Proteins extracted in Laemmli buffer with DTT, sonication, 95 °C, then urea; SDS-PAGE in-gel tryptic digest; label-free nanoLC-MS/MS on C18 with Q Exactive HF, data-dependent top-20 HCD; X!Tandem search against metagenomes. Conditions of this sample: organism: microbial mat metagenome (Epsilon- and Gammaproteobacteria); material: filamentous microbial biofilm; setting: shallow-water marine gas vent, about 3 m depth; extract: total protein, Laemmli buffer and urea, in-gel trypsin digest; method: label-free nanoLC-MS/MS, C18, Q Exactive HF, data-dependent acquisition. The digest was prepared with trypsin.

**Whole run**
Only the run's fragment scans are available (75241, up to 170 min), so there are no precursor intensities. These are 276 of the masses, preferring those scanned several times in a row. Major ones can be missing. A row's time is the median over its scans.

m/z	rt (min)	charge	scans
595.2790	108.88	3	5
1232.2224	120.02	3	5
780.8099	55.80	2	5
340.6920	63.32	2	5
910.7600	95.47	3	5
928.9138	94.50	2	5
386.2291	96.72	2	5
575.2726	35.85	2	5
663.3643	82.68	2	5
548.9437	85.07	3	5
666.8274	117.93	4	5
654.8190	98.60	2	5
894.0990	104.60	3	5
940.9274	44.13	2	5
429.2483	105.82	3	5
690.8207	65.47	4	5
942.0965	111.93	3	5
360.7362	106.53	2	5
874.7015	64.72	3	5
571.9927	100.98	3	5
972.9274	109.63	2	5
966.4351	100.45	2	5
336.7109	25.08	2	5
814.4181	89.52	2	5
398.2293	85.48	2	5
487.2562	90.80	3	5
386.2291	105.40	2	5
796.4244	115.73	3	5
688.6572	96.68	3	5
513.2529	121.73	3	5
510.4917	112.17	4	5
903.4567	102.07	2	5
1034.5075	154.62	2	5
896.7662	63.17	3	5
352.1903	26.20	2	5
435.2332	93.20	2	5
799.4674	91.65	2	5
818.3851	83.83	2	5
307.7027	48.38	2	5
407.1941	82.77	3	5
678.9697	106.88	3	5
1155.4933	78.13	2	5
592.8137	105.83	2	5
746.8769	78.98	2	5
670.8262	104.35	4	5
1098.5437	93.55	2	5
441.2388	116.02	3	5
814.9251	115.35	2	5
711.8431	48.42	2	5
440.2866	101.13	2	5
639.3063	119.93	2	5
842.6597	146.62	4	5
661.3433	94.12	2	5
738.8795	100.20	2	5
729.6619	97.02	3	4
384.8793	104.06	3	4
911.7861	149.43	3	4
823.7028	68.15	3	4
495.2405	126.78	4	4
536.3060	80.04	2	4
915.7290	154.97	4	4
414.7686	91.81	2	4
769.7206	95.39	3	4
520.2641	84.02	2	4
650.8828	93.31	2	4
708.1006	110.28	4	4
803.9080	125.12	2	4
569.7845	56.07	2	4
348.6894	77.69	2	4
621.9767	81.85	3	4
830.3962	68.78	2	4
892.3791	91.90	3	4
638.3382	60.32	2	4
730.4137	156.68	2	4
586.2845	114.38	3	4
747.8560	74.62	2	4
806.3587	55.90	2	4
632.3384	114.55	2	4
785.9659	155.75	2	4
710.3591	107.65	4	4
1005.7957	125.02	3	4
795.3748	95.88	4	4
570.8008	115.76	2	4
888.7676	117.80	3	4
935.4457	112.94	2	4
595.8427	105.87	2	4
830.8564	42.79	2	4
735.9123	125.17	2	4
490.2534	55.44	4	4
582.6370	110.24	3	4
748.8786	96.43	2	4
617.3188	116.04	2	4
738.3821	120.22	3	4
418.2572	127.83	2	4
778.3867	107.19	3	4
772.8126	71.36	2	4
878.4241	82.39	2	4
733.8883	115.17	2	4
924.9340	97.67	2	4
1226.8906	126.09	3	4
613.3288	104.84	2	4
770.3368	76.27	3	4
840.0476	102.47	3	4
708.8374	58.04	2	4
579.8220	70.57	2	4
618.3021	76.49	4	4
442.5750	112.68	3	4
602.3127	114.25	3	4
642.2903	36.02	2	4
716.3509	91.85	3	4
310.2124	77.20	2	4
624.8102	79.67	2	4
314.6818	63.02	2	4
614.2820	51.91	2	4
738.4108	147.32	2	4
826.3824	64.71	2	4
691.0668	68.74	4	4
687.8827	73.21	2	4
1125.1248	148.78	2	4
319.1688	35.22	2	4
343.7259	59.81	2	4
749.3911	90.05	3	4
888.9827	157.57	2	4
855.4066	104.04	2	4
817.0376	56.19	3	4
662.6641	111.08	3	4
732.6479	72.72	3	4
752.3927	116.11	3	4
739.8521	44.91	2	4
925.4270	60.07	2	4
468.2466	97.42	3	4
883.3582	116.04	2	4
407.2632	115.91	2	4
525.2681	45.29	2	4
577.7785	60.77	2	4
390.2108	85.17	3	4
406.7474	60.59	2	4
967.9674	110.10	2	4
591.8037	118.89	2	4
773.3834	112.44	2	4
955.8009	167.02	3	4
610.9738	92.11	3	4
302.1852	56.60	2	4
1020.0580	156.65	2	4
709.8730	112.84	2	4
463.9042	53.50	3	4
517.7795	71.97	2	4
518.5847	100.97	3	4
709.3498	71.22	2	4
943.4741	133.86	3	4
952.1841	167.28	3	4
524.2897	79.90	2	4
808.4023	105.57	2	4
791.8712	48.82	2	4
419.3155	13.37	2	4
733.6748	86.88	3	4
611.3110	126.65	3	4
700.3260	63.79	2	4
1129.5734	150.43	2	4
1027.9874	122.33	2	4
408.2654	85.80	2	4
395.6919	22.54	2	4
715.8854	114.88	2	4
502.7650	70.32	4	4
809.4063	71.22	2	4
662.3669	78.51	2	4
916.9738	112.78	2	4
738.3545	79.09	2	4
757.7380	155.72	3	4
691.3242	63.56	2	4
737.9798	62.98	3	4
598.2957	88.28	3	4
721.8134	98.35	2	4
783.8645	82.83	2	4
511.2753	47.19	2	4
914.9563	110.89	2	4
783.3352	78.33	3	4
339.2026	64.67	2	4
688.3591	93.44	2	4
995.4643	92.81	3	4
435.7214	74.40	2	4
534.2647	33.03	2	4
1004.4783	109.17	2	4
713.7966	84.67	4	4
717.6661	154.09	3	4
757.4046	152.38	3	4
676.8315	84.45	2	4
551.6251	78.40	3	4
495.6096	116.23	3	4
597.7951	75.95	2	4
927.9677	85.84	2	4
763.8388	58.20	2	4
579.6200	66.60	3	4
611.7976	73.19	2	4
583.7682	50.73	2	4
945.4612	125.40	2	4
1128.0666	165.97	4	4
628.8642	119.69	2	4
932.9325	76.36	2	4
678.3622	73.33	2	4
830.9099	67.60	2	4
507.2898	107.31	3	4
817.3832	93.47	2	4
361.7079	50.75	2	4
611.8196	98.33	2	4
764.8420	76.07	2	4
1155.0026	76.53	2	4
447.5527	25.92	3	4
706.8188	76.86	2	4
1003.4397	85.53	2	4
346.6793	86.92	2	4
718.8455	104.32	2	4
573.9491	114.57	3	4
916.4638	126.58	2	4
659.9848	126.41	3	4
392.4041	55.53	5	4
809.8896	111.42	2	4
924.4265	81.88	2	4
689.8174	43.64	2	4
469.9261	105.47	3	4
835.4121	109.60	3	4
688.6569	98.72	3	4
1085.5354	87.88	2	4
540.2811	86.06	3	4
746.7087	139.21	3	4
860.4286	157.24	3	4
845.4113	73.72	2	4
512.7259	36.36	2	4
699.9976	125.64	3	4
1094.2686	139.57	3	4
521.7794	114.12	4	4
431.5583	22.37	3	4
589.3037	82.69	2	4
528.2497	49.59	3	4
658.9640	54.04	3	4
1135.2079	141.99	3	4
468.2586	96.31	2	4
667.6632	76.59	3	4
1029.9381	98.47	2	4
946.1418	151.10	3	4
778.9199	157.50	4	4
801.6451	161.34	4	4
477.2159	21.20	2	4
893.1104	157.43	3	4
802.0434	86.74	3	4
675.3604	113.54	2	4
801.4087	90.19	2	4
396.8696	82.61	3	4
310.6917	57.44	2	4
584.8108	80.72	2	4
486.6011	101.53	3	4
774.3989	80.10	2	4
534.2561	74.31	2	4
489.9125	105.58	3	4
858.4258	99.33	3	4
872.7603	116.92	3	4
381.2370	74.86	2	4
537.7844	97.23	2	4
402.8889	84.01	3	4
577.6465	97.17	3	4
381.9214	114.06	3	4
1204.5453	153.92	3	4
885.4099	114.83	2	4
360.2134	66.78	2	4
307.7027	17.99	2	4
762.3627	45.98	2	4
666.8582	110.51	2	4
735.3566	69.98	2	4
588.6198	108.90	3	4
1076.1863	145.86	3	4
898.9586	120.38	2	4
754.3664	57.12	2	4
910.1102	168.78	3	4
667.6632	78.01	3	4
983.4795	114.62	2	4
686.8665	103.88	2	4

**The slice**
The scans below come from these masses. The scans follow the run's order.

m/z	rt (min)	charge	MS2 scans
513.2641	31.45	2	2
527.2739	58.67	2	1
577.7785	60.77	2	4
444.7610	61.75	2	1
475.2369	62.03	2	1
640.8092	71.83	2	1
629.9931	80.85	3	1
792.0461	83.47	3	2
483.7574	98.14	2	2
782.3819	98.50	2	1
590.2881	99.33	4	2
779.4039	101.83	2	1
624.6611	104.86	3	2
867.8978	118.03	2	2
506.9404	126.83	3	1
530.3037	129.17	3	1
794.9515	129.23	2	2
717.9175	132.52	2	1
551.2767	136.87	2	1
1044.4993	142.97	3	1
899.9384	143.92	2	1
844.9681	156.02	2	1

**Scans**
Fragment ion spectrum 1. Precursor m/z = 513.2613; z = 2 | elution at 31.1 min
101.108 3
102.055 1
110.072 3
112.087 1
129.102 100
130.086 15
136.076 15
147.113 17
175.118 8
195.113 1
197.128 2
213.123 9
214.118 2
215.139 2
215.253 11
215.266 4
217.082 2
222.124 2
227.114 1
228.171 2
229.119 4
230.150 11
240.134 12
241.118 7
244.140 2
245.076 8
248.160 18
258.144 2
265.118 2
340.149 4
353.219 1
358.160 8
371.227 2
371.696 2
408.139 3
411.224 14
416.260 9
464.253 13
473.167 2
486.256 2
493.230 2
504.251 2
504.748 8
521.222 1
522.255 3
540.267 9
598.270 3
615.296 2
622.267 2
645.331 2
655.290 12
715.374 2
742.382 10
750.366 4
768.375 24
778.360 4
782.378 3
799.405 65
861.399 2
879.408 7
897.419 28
Labelled peaks: 101.108 = a1, 102.055 = imm(E), 129.102 = y1-H2O, 130.086 = y1-NH3, 136.076 = imm(Y), 147.113 = y1, 217.082 = int(DE-CO), 229.119 = int(ID), 230.150 = a2, 240.134 = b2-H2O, 241.118 = b2-NH3, 245.076 = int(DE), 248.160 = y2, 258.144 = b2, 265.118 = int(YT), 340.149 = int(EID-H2O), 353.219 = b3-H2O, 358.160 = int(EID), 371.227 = b3, 408.139 = int(DEY), 411.224 = y3, 486.256 = b4, 504.251 = prec-H2O²⁺, 504.748 = prec-NH3²⁺, 521.222 = int(IDEY), 522.255 = y4-H2O, 540.267 = y4, 598.270 = b5-NH3, 615.296 = b5, 655.290 = y5, 750.366 = y6-H2O, 768.375 = y6, 778.360 = b6, 861.399 = b7-H2O, 879.408 = b7, 897.419 = y7
Rank 1: KEIDEYTK, near certain, 99%

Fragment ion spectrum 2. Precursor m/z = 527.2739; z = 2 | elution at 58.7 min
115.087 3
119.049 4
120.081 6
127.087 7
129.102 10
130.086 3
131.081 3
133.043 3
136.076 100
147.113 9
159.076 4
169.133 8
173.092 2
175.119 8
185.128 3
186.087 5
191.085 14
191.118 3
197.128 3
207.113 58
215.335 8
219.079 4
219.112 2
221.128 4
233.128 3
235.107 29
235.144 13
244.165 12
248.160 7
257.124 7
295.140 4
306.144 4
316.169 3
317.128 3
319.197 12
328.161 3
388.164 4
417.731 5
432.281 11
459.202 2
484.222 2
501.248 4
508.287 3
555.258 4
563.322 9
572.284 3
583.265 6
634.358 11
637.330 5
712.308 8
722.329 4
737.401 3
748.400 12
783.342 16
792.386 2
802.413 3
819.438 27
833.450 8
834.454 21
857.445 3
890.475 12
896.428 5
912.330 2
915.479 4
Labelled peaks: 129.102 = y1-H2O, 130.086 = y1-NH3, 136.076 = imm(Y), 147.113 = y1, 173.092 = int(AT), 185.128 = int(LA), 186.087 = int(AN), 207.113 = a2, 235.107 = b2, 248.160 = y2, 257.124 = int(AAN), 306.144 = b3, 316.169 = int(AML), 317.128 = int(NAM), 319.197 = y3, 328.161 = int(AANA), 388.164 = int(ANAM), 432.281 = y4, 563.322 = y5, 634.358 = y6, 748.400 = y7, 802.413 = y8-NH3, 819.438 = y8, 890.475 = y9
Rank 1: YAANAMLATK, near certain, 99%

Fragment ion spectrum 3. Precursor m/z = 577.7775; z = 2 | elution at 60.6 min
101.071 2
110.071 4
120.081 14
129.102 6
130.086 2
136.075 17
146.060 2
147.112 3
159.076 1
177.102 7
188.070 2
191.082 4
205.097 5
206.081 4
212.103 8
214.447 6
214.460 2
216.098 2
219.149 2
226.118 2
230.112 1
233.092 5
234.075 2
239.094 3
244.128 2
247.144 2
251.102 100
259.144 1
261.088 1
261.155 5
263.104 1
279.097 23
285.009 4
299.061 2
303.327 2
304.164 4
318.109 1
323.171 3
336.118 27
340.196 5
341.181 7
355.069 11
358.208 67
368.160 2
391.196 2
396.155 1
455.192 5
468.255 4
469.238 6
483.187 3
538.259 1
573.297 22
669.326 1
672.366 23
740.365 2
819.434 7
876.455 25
Labelled peaks: 101.071 = imm(Q), 120.081 = imm(F), 129.102 = y1-H2O, 130.086 = y1-NH3, 136.075 = imm(Y), 147.112 = y1, 177.102 = int(GF-CO), 205.097 = int(GF), 212.103 = int(PN), 216.098 = int(SQ), 219.149 = int(FV-CO), 226.118 = int(QP), 244.128 = y2-NH3, 247.144 = int(FV), 251.102 = a2, 261.088 = b2-H2O, 261.155 = y2, 279.097 = b2, 304.164 = int(GFV), 318.109 = b3-H2O, 336.118 = b3, 340.196 = y3-H2O, 341.181 = y3-NH3, 358.208 = y3, 368.160 = int(YGF), 391.196 = int(GFVS), 455.192 = a4, 468.255 = y4-H2O, 469.238 = y4-NH3, 483.187 = b4, 573.297 = y5, 672.366 = y6, 819.434 = y7, 876.455 = y8
Rank 1: DYGFVSQPNK, near certain, 99%

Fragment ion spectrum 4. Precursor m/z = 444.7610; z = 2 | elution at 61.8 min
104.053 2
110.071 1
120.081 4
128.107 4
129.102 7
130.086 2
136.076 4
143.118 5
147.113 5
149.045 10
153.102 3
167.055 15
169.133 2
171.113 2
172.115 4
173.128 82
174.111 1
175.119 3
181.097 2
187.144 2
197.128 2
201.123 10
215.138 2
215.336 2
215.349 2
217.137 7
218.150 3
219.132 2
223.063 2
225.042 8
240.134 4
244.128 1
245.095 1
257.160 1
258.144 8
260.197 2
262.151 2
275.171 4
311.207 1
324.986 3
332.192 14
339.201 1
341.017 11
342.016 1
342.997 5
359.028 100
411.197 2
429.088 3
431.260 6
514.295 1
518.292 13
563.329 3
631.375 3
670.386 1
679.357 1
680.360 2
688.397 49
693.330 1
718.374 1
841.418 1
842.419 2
Labelled peaks: 129.102 = y1-H2O, 130.086 = y1-NH3, 143.118 = int(IG-CO), 147.113 = y1, 171.113 = int(IG), 173.128 = a2, 201.123 = b2, 218.150 = y2, 240.134 = b3-H2O, 244.128 = int(SVG), 257.160 = y3-H2O, 258.144 = b3, 275.171 = y3, 332.192 = y4, 431.260 = y5, 518.292 = y6, 631.375 = y7, 670.386 = y8-H2O, 688.397 = y8
Rank 1: SIGLSVGGAK, near certain, 99%

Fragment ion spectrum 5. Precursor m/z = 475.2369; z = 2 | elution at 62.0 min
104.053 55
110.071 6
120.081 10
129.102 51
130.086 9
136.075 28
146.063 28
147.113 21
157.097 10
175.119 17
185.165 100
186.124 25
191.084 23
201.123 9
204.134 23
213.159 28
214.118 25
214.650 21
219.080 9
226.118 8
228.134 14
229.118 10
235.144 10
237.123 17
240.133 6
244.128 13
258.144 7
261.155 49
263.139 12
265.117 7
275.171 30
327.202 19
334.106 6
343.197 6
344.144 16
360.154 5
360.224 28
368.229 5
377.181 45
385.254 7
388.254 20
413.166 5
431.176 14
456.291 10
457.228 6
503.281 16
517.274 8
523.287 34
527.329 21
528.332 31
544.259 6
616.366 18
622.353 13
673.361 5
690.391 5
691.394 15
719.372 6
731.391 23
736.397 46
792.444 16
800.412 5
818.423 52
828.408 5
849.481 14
Labelled peaks: 104.053 = imm(M), 129.102 = y1-H2O, 130.086 = y1-NH3, 147.113 = y1, 186.124 = y2-H2O, 191.084 = a2, 204.134 = y2, 219.080 = b2, 258.144 = y3-NH3, 275.171 = y3, 334.106 = b3, 344.144 = int(DLN[Deamidated]), 388.254 = y4, 431.176 = int(SDLN[Deamidated]), 457.228 = int(DLN[Deamidated]L), 503.281 = y5, 616.366 = y6, 731.391 = y7, 800.412 = y8-H2O, 818.423 = y8
Rank 1: MSDLN[Deamidated]LAGK, near certain, 99%

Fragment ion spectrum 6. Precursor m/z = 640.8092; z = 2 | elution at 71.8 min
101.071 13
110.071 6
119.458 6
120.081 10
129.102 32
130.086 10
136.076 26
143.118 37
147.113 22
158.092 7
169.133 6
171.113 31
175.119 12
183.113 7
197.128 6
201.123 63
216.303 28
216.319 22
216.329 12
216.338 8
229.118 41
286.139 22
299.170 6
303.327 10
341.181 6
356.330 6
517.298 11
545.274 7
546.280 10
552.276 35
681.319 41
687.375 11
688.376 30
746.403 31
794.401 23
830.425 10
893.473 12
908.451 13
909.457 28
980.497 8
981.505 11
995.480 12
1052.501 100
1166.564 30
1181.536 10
Labelled peaks: 120.081 = imm(F), 158.092 = y1-NH3, 175.119 = y1, 201.123 = a2, 229.118 = b2, 286.139 = b3, 552.276 = y4, 681.319 = y5, 794.401 = y6, 908.451 = y7, 995.480 = y8, 1052.501 = y9, 1181.536 = y10
Rank 1: VEGSNLEETFR, near certain, 99%

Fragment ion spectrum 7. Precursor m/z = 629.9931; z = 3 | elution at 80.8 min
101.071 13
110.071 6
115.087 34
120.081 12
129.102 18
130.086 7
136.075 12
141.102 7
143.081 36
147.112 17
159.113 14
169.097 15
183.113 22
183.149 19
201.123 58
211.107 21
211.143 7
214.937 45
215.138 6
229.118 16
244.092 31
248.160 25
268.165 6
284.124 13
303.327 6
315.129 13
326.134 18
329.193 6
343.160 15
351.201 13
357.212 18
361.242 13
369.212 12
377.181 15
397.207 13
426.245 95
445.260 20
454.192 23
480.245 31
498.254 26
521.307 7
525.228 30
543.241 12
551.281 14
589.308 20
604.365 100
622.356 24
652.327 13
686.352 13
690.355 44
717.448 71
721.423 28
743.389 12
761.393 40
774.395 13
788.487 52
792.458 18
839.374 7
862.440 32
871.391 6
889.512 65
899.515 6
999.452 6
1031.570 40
Labelled peaks: 101.071 = imm(Q), 110.071 = imm(H), 115.087 = a2, 120.081 = imm(F), 129.102 = y1-H2O, 130.086 = y1-NH3, 143.081 = b2, 147.112 = y1, 268.165 = int(PAV), 357.212 = y3-NH3, 369.212 = int(PAVT), 377.181 = int(TFQ), 445.260 = y8²⁺, 521.307 = y4, 622.356 = y5, 721.423 = y6, 792.458 = y7, 871.391 = b8, 889.512 = y8, 999.452 = b9
Rank 1: AAETLHM[Oxidation]TQPAVTFQVK, near certain, 99%

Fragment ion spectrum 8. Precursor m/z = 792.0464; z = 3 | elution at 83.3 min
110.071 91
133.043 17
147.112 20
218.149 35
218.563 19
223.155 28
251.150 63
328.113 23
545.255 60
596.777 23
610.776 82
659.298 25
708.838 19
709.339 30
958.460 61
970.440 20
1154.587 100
Labelled peaks: 110.071 = imm(H), 147.112 = y1, 218.149 = y2, 223.155 = a2, 251.150 = b2, 328.113 = int(PDD), 545.255 = y5, 610.776 = b10²⁺, 659.298 = y6, 708.838 = b12²⁺, 709.339 = b6-H2O, 958.460 = y8, 1154.587 = y10
Rank 1: HLM[Oxidation]EISQNHNPVWINPDDAK, very likely, 90%

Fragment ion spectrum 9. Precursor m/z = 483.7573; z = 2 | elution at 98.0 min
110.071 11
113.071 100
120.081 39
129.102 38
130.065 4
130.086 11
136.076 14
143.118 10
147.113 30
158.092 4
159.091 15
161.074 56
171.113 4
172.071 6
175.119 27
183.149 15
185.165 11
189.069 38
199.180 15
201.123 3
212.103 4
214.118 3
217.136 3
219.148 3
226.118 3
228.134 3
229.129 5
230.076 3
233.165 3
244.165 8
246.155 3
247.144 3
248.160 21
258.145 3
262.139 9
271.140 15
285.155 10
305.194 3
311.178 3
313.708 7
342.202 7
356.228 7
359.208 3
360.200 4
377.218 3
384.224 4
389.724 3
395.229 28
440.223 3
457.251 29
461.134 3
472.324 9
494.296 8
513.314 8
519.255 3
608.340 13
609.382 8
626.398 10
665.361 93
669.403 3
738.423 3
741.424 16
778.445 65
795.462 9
Labelled peaks: 120.081 = imm(F), 129.102 = y1-H2O, 130.086 = y1-NH3, 143.118 = int(LG-CO), 147.113 = y1, 161.074 = a2, 171.113 = int(LG), 172.071 = int(GN), 189.069 = b2, 214.118 = int(NV), 219.148 = int(VF-CO), 247.144 = int(VF), 248.160 = y2, 271.140 = int(GNV), 285.155 = int(LGN), 377.218 = y3-H2O, 384.224 = int(LGNV), 389.724 = y7²⁺, 395.229 = y3, 494.296 = y4, 608.340 = y5, 665.361 = y6, 778.445 = y7
Rank 1: GMLGNVFTK, near certain, 99%

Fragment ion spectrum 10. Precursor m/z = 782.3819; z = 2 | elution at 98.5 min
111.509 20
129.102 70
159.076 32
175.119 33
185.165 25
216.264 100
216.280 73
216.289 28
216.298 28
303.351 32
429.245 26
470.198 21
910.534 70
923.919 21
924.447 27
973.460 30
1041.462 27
Labelled peaks: no assignments
Rank 1: no reliable match

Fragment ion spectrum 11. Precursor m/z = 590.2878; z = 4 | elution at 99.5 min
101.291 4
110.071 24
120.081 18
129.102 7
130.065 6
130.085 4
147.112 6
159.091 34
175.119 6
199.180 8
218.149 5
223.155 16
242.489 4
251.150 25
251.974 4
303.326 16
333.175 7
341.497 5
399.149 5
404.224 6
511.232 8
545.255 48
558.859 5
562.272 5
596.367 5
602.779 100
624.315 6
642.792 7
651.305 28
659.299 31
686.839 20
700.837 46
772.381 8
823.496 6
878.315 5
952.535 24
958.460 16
Relative to scan 8, the neutral mass is about 16.00 Da lighter. Shared peaks include that scan's b2, y1, y2, y5, y6 and y8. Shifted by that mass, divided by the ion's charge: that scan's b10²⁺ to 602.779, b12²⁺ to 700.837.
Labelled peaks: 110.071 = imm(H), 129.102 = y1-H2O, 130.085 = y1-NH3, 147.112 = y1, 159.091 = imm(W), 218.149 = y2, 223.155 = a2, 251.150 = b2, 333.175 = y3, 399.149 = int(PDDA), 511.232 = b4, 545.255 = y5, 602.779 = b10²⁺, 624.315 = b5, 642.792 = b11-NH3²⁺, 651.305 = b11²⁺, 659.299 = y6, 700.837 = b12²⁺, 772.381 = y7, 958.460 = y8
Rank 1: HLMEISQNHNPVWINPDDAK, near certain, 99%

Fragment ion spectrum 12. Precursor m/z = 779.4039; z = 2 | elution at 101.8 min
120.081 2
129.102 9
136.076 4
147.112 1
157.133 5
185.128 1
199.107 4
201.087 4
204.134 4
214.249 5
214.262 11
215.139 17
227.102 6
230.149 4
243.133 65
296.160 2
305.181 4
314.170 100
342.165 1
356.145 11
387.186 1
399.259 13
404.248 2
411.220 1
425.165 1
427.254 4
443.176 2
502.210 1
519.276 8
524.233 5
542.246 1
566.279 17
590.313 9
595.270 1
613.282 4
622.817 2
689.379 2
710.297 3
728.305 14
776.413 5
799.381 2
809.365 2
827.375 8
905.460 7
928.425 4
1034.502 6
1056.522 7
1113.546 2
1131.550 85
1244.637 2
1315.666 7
Labelled peaks: 157.133 = int(AL-CO), 185.128 = int(AL), 199.107 = int(PE-CO), 201.087 = int(EA), 204.134 = y2, 215.139 = a2, 227.102 = int(PE), 230.149 = int(TK), 243.133 = b2, 296.160 = b3-H2O, 305.181 = y3, 314.170 = b3, 356.145 = int(PEE), 387.186 = int(ESVA), 399.259 = a4, 404.248 = y4, 411.220 = int(EALP), 427.254 = b4, 443.176 = int(PEES), 519.276 = y5, 542.246 = int(PEESV), 566.279 = y11²⁺, 590.313 = y6, 613.282 = int(PEESVA), 622.817 = y12²⁺, 689.379 = y7, 776.413 = y8, 905.460 = y9, 1034.502 = y10, 1113.546 = y11-H2O, 1131.550 = y11, 1244.637 = y12, 1315.666 = y13
Rank 1: LEALPEESVADVTKG, near certain, 99%

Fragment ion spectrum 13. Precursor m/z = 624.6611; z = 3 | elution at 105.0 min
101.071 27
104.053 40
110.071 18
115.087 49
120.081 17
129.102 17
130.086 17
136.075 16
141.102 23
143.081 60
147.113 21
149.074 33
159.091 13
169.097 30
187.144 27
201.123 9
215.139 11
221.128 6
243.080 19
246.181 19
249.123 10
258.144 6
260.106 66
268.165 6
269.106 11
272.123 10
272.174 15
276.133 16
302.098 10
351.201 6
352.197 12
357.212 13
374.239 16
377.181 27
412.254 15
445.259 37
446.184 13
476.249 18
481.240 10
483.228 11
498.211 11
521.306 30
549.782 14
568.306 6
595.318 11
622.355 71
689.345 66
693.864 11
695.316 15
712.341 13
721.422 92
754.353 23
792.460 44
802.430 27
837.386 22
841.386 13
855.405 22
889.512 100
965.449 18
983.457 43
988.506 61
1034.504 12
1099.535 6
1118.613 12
Compared with scan 7, the neutral mass is about 16.00 Da lighter. The peaks in common include that scan's b2, y1, y4, y5, y6, y7, y8 and y8²⁺. Shifted by that mass: that scan's b8 to 855.405, b9 to 983.457.
Labelled peaks: 101.071 = imm(Q), 104.053 = imm(M), 110.071 = imm(H), 115.087 = a2, 120.081 = imm(F), 129.102 = y1-H2O, 130.086 = y1-NH3, 141.102 = int(PA-CO), 143.081 = b2, 147.113 = y1, 169.097 = int(PA), 187.144 = int(TL-CO), 201.123 = int(VT), 215.139 = int(TL), 221.128 = int(TF-CO), 246.181 = y2, 249.123 = int(TF), 268.165 = int(PAV), 269.106 = int(HM), 272.123 = b3, 276.133 = int(FQ), 352.197 = int(TLH), 357.212 = y3-NH3, 374.239 = y3, 377.181 = int(TFQ), 445.259 = y8²⁺, 476.249 = int(VTFQ), 481.240 = int(ETLH), 483.228 = b9-H2O²⁺, 498.211 = int(HMTQ), 521.306 = y4, 622.355 = y5, 693.864 = y12²⁺, 721.422 = y6, 754.353 = b7, 792.460 = y7, 837.386 = b8-H2O, 855.405 = b8, 889.512 = y8, 965.449 = b9-H2O, 983.457 = b9, 1118.613 = y10
Rank 1: AAETLHMTQPAVTFQVK, near certain, 99%

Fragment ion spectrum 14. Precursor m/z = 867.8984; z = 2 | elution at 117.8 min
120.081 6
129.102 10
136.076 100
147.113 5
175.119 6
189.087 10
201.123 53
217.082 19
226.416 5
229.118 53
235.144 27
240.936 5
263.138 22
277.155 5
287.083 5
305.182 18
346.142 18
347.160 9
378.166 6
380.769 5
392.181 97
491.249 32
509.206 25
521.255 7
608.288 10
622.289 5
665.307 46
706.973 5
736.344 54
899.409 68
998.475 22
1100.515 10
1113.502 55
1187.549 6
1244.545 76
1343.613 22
Labelled peaks: 129.102 = y1-H2O, 136.076 = imm(Y), 147.113 = y1, 189.087 = int(SE-CO), 201.123 = a2, 217.082 = int(SE), 229.118 = b2, 235.144 = int(YV-CO), 263.138 = int(YV), 277.155 = int(IY), 305.182 = y3, 346.142 = int(VMD), 378.166 = int(DVY), 392.181 = b3, 491.249 = b4, 509.206 = int(YVMD), 521.255 = y5, 608.288 = y6, 622.289 = b5, 665.307 = y7, 736.344 = y8, 899.409 = y9, 998.475 = y10, 1113.502 = y11, 1244.545 = y12, 1343.613 = y13
Rank 1: DIYVMDVYAGSSEASK, near certain, 99%

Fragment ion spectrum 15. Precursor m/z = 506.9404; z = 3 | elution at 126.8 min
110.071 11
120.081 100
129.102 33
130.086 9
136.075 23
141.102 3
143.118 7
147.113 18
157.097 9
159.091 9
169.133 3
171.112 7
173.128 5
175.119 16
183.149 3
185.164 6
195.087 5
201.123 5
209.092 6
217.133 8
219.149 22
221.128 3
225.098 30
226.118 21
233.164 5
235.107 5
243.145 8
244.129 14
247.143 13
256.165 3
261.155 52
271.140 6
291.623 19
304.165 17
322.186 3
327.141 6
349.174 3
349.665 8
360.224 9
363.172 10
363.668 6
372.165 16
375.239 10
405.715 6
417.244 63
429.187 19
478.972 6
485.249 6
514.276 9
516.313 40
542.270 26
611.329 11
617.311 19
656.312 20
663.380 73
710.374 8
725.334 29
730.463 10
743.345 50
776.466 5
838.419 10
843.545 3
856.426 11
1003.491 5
Labelled peaks: 110.071 = imm(H), 120.081 = imm(F), 129.102 = y1-H2O, 130.086 = y1-NH3, 143.118 = int(GL-CO), 147.113 = y1, 157.097 = int(VG), 171.112 = int(GL), 173.128 = int(SL-CO), 201.123 = int(SL), 219.149 = int(FV-CO), 225.098 = b2, 243.145 = y2-H2O, 244.129 = y2-NH3, 247.143 = int(FV), 256.165 = int(VGV), 261.155 = y2, 271.140 = int(GVN), 304.165 = int(FVG), 360.224 = y3, 363.172 = b7-H2O²⁺, 372.165 = b3, 417.244 = y4, 429.187 = b4, 514.276 = a5, 516.313 = y5, 542.270 = b5, 656.312 = b6, 663.380 = y6, 725.334 = b7-H2O, 743.345 = b7, 776.466 = y7, 838.419 = b8-H2O, 856.426 = b8, 1003.491 = b9
Rank 1: SHFGLNSLFVGVNK, toss-up, 50%; else SHFGINSLFVGVNK, toss-up, 50%
Mass alone cannot separate the I and L versions.

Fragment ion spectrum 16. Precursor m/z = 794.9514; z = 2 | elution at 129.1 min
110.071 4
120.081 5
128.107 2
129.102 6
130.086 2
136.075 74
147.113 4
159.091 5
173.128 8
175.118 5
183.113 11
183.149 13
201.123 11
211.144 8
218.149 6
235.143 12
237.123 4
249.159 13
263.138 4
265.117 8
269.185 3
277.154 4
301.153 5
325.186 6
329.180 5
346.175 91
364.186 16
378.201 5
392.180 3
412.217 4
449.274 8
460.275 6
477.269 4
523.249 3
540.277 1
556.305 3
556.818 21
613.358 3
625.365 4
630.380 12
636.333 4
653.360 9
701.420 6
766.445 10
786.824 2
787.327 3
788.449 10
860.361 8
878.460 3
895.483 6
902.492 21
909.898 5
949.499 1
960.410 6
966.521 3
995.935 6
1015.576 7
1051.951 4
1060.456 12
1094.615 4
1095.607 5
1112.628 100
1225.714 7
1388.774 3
Labelled peaks: 129.102 = y1-H2O, 130.086 = y1-NH3, 136.075 = imm(Y), 147.113 = y1, 173.128 = a2, 183.113 = b2-H2O, 183.149 = int(LP-CO), 201.123 = b2, 211.144 = int(LP), 218.149 = y2, 237.123 = int(TY-CO), 249.159 = int(YL-CO), 265.117 = int(TY), 277.154 = int(YL), 325.186 = int(PIN), 329.180 = y3-H2O, 346.175 = b3-H2O, 364.186 = b3, 378.201 = int(TYL), 412.217 = int(PINS), 449.274 = a4, 460.275 = y4, 477.269 = b4, 540.277 = int(PINSAG), 556.818 = y11²⁺, 613.358 = y12²⁺, 630.380 = y6, 701.420 = y7, 788.449 = y8, 902.492 = y9, 1015.576 = y10, 1094.615 = y11-H2O, 1095.607 = y11-NH3, 1112.628 = y11, 1225.714 = y12, 1388.774 = y13
Rank 1: VTYLPINSAGLIEAK, near certain, 99%

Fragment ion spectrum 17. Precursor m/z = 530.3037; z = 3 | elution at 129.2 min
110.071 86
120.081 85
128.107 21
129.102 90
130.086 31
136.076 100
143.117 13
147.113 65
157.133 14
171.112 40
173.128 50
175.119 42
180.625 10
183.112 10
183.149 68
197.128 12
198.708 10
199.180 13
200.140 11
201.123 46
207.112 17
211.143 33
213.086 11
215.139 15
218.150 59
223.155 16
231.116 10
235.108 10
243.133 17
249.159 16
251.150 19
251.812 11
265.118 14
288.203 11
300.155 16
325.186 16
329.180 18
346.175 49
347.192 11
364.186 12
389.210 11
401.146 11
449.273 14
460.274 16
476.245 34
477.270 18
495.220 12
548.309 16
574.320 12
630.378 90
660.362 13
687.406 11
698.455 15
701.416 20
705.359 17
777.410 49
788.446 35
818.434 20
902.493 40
Same neutral mass as scan 16, in a different charge state and at about the same time. Recurring here: scan 16's b4, y1, y2, y4, y6, y7, y8 and y9.
Labelled peaks: 129.102 = y1-H2O, 130.086 = y1-NH3, 136.076 = imm(Y), 143.117 = int(GL-CO), 147.113 = y1, 171.112 = int(GL), 173.128 = a2, 183.112 = b2-H2O, 183.149 = int(LP-CO), 200.140 = y2-H2O, 201.123 = b2, 211.143 = int(LP), 215.139 = int(IE-CO), 218.150 = y2, 243.133 = int(IE), 265.118 = int(TY), 325.186 = int(PIN), 329.180 = y3-H2O, 346.175 = b3-H2O, 347.192 = y3, 364.186 = b3, 449.273 = a4, 460.274 = y4, 477.270 = b4, 548.309 = y11-NH3²⁺, 574.320 = b5, 630.378 = y6, 687.406 = b6, 701.416 = y7, 788.446 = y8, 902.493 = y9
Rank 1: VTYLPINSAGLIEAK, near certain, 99%

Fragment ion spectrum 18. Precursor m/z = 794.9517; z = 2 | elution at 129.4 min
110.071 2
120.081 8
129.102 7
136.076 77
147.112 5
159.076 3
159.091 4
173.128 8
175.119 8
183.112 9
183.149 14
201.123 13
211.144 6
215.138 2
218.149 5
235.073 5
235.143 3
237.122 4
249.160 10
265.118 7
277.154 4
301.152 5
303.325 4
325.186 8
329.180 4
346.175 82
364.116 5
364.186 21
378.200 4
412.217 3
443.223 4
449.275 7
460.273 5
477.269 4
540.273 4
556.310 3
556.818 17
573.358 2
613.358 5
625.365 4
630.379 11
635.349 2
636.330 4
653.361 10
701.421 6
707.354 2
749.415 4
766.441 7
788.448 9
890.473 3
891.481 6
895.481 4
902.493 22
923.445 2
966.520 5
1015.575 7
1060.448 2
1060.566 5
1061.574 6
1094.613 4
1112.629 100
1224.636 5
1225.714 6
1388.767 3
The same neutral mass as scan 17, at another charge and at about the same time. Shared peaks include that scan's b4, y1, y2, y4, y6, y7, y8 and y9.
Labelled peaks: 129.102 = y1-H2O, 136.076 = imm(Y), 147.112 = y1, 159.076 = int(SA), 173.128 = a2, 183.112 = b2-H2O, 183.149 = int(LP-CO), 201.123 = b2, 211.144 = int(LP), 218.149 = y2, 237.122 = int(TY-CO), 249.160 = int(YL-CO), 265.118 = int(TY), 277.154 = int(YL), 325.186 = int(PIN), 329.180 = y3-H2O, 346.175 = b3-H2O, 364.186 = b3, 378.200 = int(TYL), 412.217 = int(PINS), 449.275 = a4, 460.273 = y4, 477.269 = b4, 540.273 = int(PINSAG), 556.310 = b5-H2O, 556.818 = y11²⁺, 573.358 = y5, 613.358 = y12²⁺, 630.379 = y6, 701.421 = y7, 788.448 = y8, 902.493 = y9, 1015.575 = y10, 1094.613 = y11-H2O, 1112.629 = y11, 1225.714 = y12, 1388.767 = y13
Rank 1: VTYLPINSAGLIEAK, near certain, 99%

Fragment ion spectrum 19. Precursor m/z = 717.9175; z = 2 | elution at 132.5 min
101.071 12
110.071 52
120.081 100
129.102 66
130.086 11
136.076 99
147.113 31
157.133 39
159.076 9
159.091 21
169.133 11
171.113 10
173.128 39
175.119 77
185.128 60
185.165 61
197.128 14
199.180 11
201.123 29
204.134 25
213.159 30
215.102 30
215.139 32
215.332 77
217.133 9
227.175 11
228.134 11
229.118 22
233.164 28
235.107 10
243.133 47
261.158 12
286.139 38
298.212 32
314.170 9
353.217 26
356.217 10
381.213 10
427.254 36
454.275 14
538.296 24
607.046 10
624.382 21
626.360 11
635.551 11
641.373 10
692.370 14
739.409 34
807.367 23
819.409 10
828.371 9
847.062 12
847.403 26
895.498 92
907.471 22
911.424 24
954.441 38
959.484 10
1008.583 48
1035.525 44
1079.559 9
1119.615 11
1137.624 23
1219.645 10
Labelled peaks: 110.071 = imm(H), 129.102 = y1-H2O, 130.086 = y1-NH3, 147.113 = y1, 157.133 = a2, 185.128 = b2, 204.134 = y2, 286.139 = int(DGL), 298.212 = b3, 314.170 = int(AIE), 356.217 = int(IEL), 427.254 = b4, 454.275 = y4, 624.382 = y6, 739.409 = y7, 895.498 = y9, 1008.583 = y10, 1119.615 = y11-H2O, 1137.624 = y11
Rank 1: LAIELGVDGLHIGK, near certain, 99%

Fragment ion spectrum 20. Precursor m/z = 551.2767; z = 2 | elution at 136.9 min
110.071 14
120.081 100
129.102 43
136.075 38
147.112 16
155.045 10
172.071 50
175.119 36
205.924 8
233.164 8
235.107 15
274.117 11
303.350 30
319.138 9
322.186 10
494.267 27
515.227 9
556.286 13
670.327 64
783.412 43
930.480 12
Labelled peaks: no assignments
Rank 1: none found

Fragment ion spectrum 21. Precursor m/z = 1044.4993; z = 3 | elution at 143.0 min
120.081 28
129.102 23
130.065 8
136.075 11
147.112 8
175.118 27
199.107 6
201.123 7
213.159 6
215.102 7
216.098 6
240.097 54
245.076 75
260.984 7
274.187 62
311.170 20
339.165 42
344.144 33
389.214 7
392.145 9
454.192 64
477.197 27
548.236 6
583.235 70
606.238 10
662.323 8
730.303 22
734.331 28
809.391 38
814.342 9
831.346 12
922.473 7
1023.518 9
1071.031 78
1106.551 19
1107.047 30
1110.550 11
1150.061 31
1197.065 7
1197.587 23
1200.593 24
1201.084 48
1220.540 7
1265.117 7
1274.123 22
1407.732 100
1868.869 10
Labelled peaks: no assignments
Rank 1: no confident match

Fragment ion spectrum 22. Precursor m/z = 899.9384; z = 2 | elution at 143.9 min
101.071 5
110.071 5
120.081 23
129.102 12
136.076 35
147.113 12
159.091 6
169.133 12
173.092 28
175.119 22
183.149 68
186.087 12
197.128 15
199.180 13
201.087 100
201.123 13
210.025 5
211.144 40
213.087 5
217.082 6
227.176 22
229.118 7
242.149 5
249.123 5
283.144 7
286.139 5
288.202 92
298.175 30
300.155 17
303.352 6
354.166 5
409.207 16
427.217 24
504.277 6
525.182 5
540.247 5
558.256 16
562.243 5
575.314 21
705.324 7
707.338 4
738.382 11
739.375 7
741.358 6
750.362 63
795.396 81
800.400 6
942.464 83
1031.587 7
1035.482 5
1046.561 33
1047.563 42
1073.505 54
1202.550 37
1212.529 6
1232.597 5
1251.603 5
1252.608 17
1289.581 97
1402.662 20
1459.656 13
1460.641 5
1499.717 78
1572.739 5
Labelled peaks: 120.081 = imm(F), 136.076 = imm(Y), 169.133 = int(VP-CO), 173.092 = a2, 175.119 = y1, 183.149 = int(PL-CO), 197.128 = int(VP), 201.087 = b2, 201.123 = int(LS), 211.144 = int(PL), 217.082 = int(SE), 229.118 = int(EV), 288.202 = y2, 298.175 = int(PLS), 300.155 = b3, 427.217 = int(PLSE), 504.277 = y4, 558.256 = int(PLSEM), 575.314 = y5, 705.324 = int(PLSEMF), 738.382 = y6, 741.358 = y13-H2O²⁺, 750.362 = y13²⁺, 795.396 = y7, 942.464 = y8, 1073.505 = y9, 1202.550 = y10, 1289.581 = y11, 1402.662 = y12, 1499.717 = y13
Rank 1: AEVPLSEMFGYATDLR, near certain, 99%

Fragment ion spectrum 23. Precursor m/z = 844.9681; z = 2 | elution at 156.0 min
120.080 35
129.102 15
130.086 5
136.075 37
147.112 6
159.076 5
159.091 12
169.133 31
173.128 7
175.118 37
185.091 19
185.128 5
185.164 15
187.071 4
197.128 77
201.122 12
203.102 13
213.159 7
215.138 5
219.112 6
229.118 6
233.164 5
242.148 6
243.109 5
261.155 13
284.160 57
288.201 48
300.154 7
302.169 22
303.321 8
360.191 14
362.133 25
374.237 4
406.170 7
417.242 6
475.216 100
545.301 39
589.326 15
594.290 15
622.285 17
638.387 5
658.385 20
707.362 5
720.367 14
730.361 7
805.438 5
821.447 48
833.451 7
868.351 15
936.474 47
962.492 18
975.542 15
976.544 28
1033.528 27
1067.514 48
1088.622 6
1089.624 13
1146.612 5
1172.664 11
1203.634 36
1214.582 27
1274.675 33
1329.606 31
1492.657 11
Labelled peaks: 129.102 = y1-H2O, 130.086 = y1-NH3, 147.112 = y1, 185.091 = b2-H2O, 203.102 = b2, 242.148 = int(IAG), 261.155 = y2, 284.160 = b3-H2O, 302.169 = b3, 374.237 = y3, 589.326 = y5, 638.387 = b7-H2O, 720.367 = y6, 962.492 = y8, 1033.528 = y9, 1146.612 = y10, 1203.634 = y11, 1274.675 = y12
Rank 1: TTVIAGLAE[Methyl]VMSQINK, likely, 65%; else something unlisted, long shot, 35%

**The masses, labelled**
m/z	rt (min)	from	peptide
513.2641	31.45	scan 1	KEIDEYTK
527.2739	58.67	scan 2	YAANAMLATK
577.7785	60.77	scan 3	DYGFVSQPNK
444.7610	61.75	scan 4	SIGLSVGGAK
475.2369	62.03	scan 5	MSDLN[Deamidated]LAGK
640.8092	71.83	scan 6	VEGSNLEETFR
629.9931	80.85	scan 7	AAETLHM[Oxidation]TQPAVTFQVK
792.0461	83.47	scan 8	HLM[Oxidation]EISQNHNPVWINPDDAK
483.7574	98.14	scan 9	GMLGNVFTK
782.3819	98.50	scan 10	no label
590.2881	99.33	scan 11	HLMEISQNHNPVWINPDDAK
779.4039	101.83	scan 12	LEALPEESVADVTKG
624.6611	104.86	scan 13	AAETLHMTQPAVTFQVK
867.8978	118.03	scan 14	DIYVMDVYAGSSEASK
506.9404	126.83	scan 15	SHFGLNSLFVGVNK (I or L uncertain)
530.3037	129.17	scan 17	VTYLPINSAGLIEAK
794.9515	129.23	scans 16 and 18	VTYLPINSAGLIEAK
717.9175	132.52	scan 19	LAIELGVDGLHIGK
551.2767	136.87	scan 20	no label
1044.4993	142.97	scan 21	no label
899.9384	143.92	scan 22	AEVPLSEMFGYATDLR
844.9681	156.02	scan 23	TTVIAGLAE[Methyl]VMSQINK (uncertain)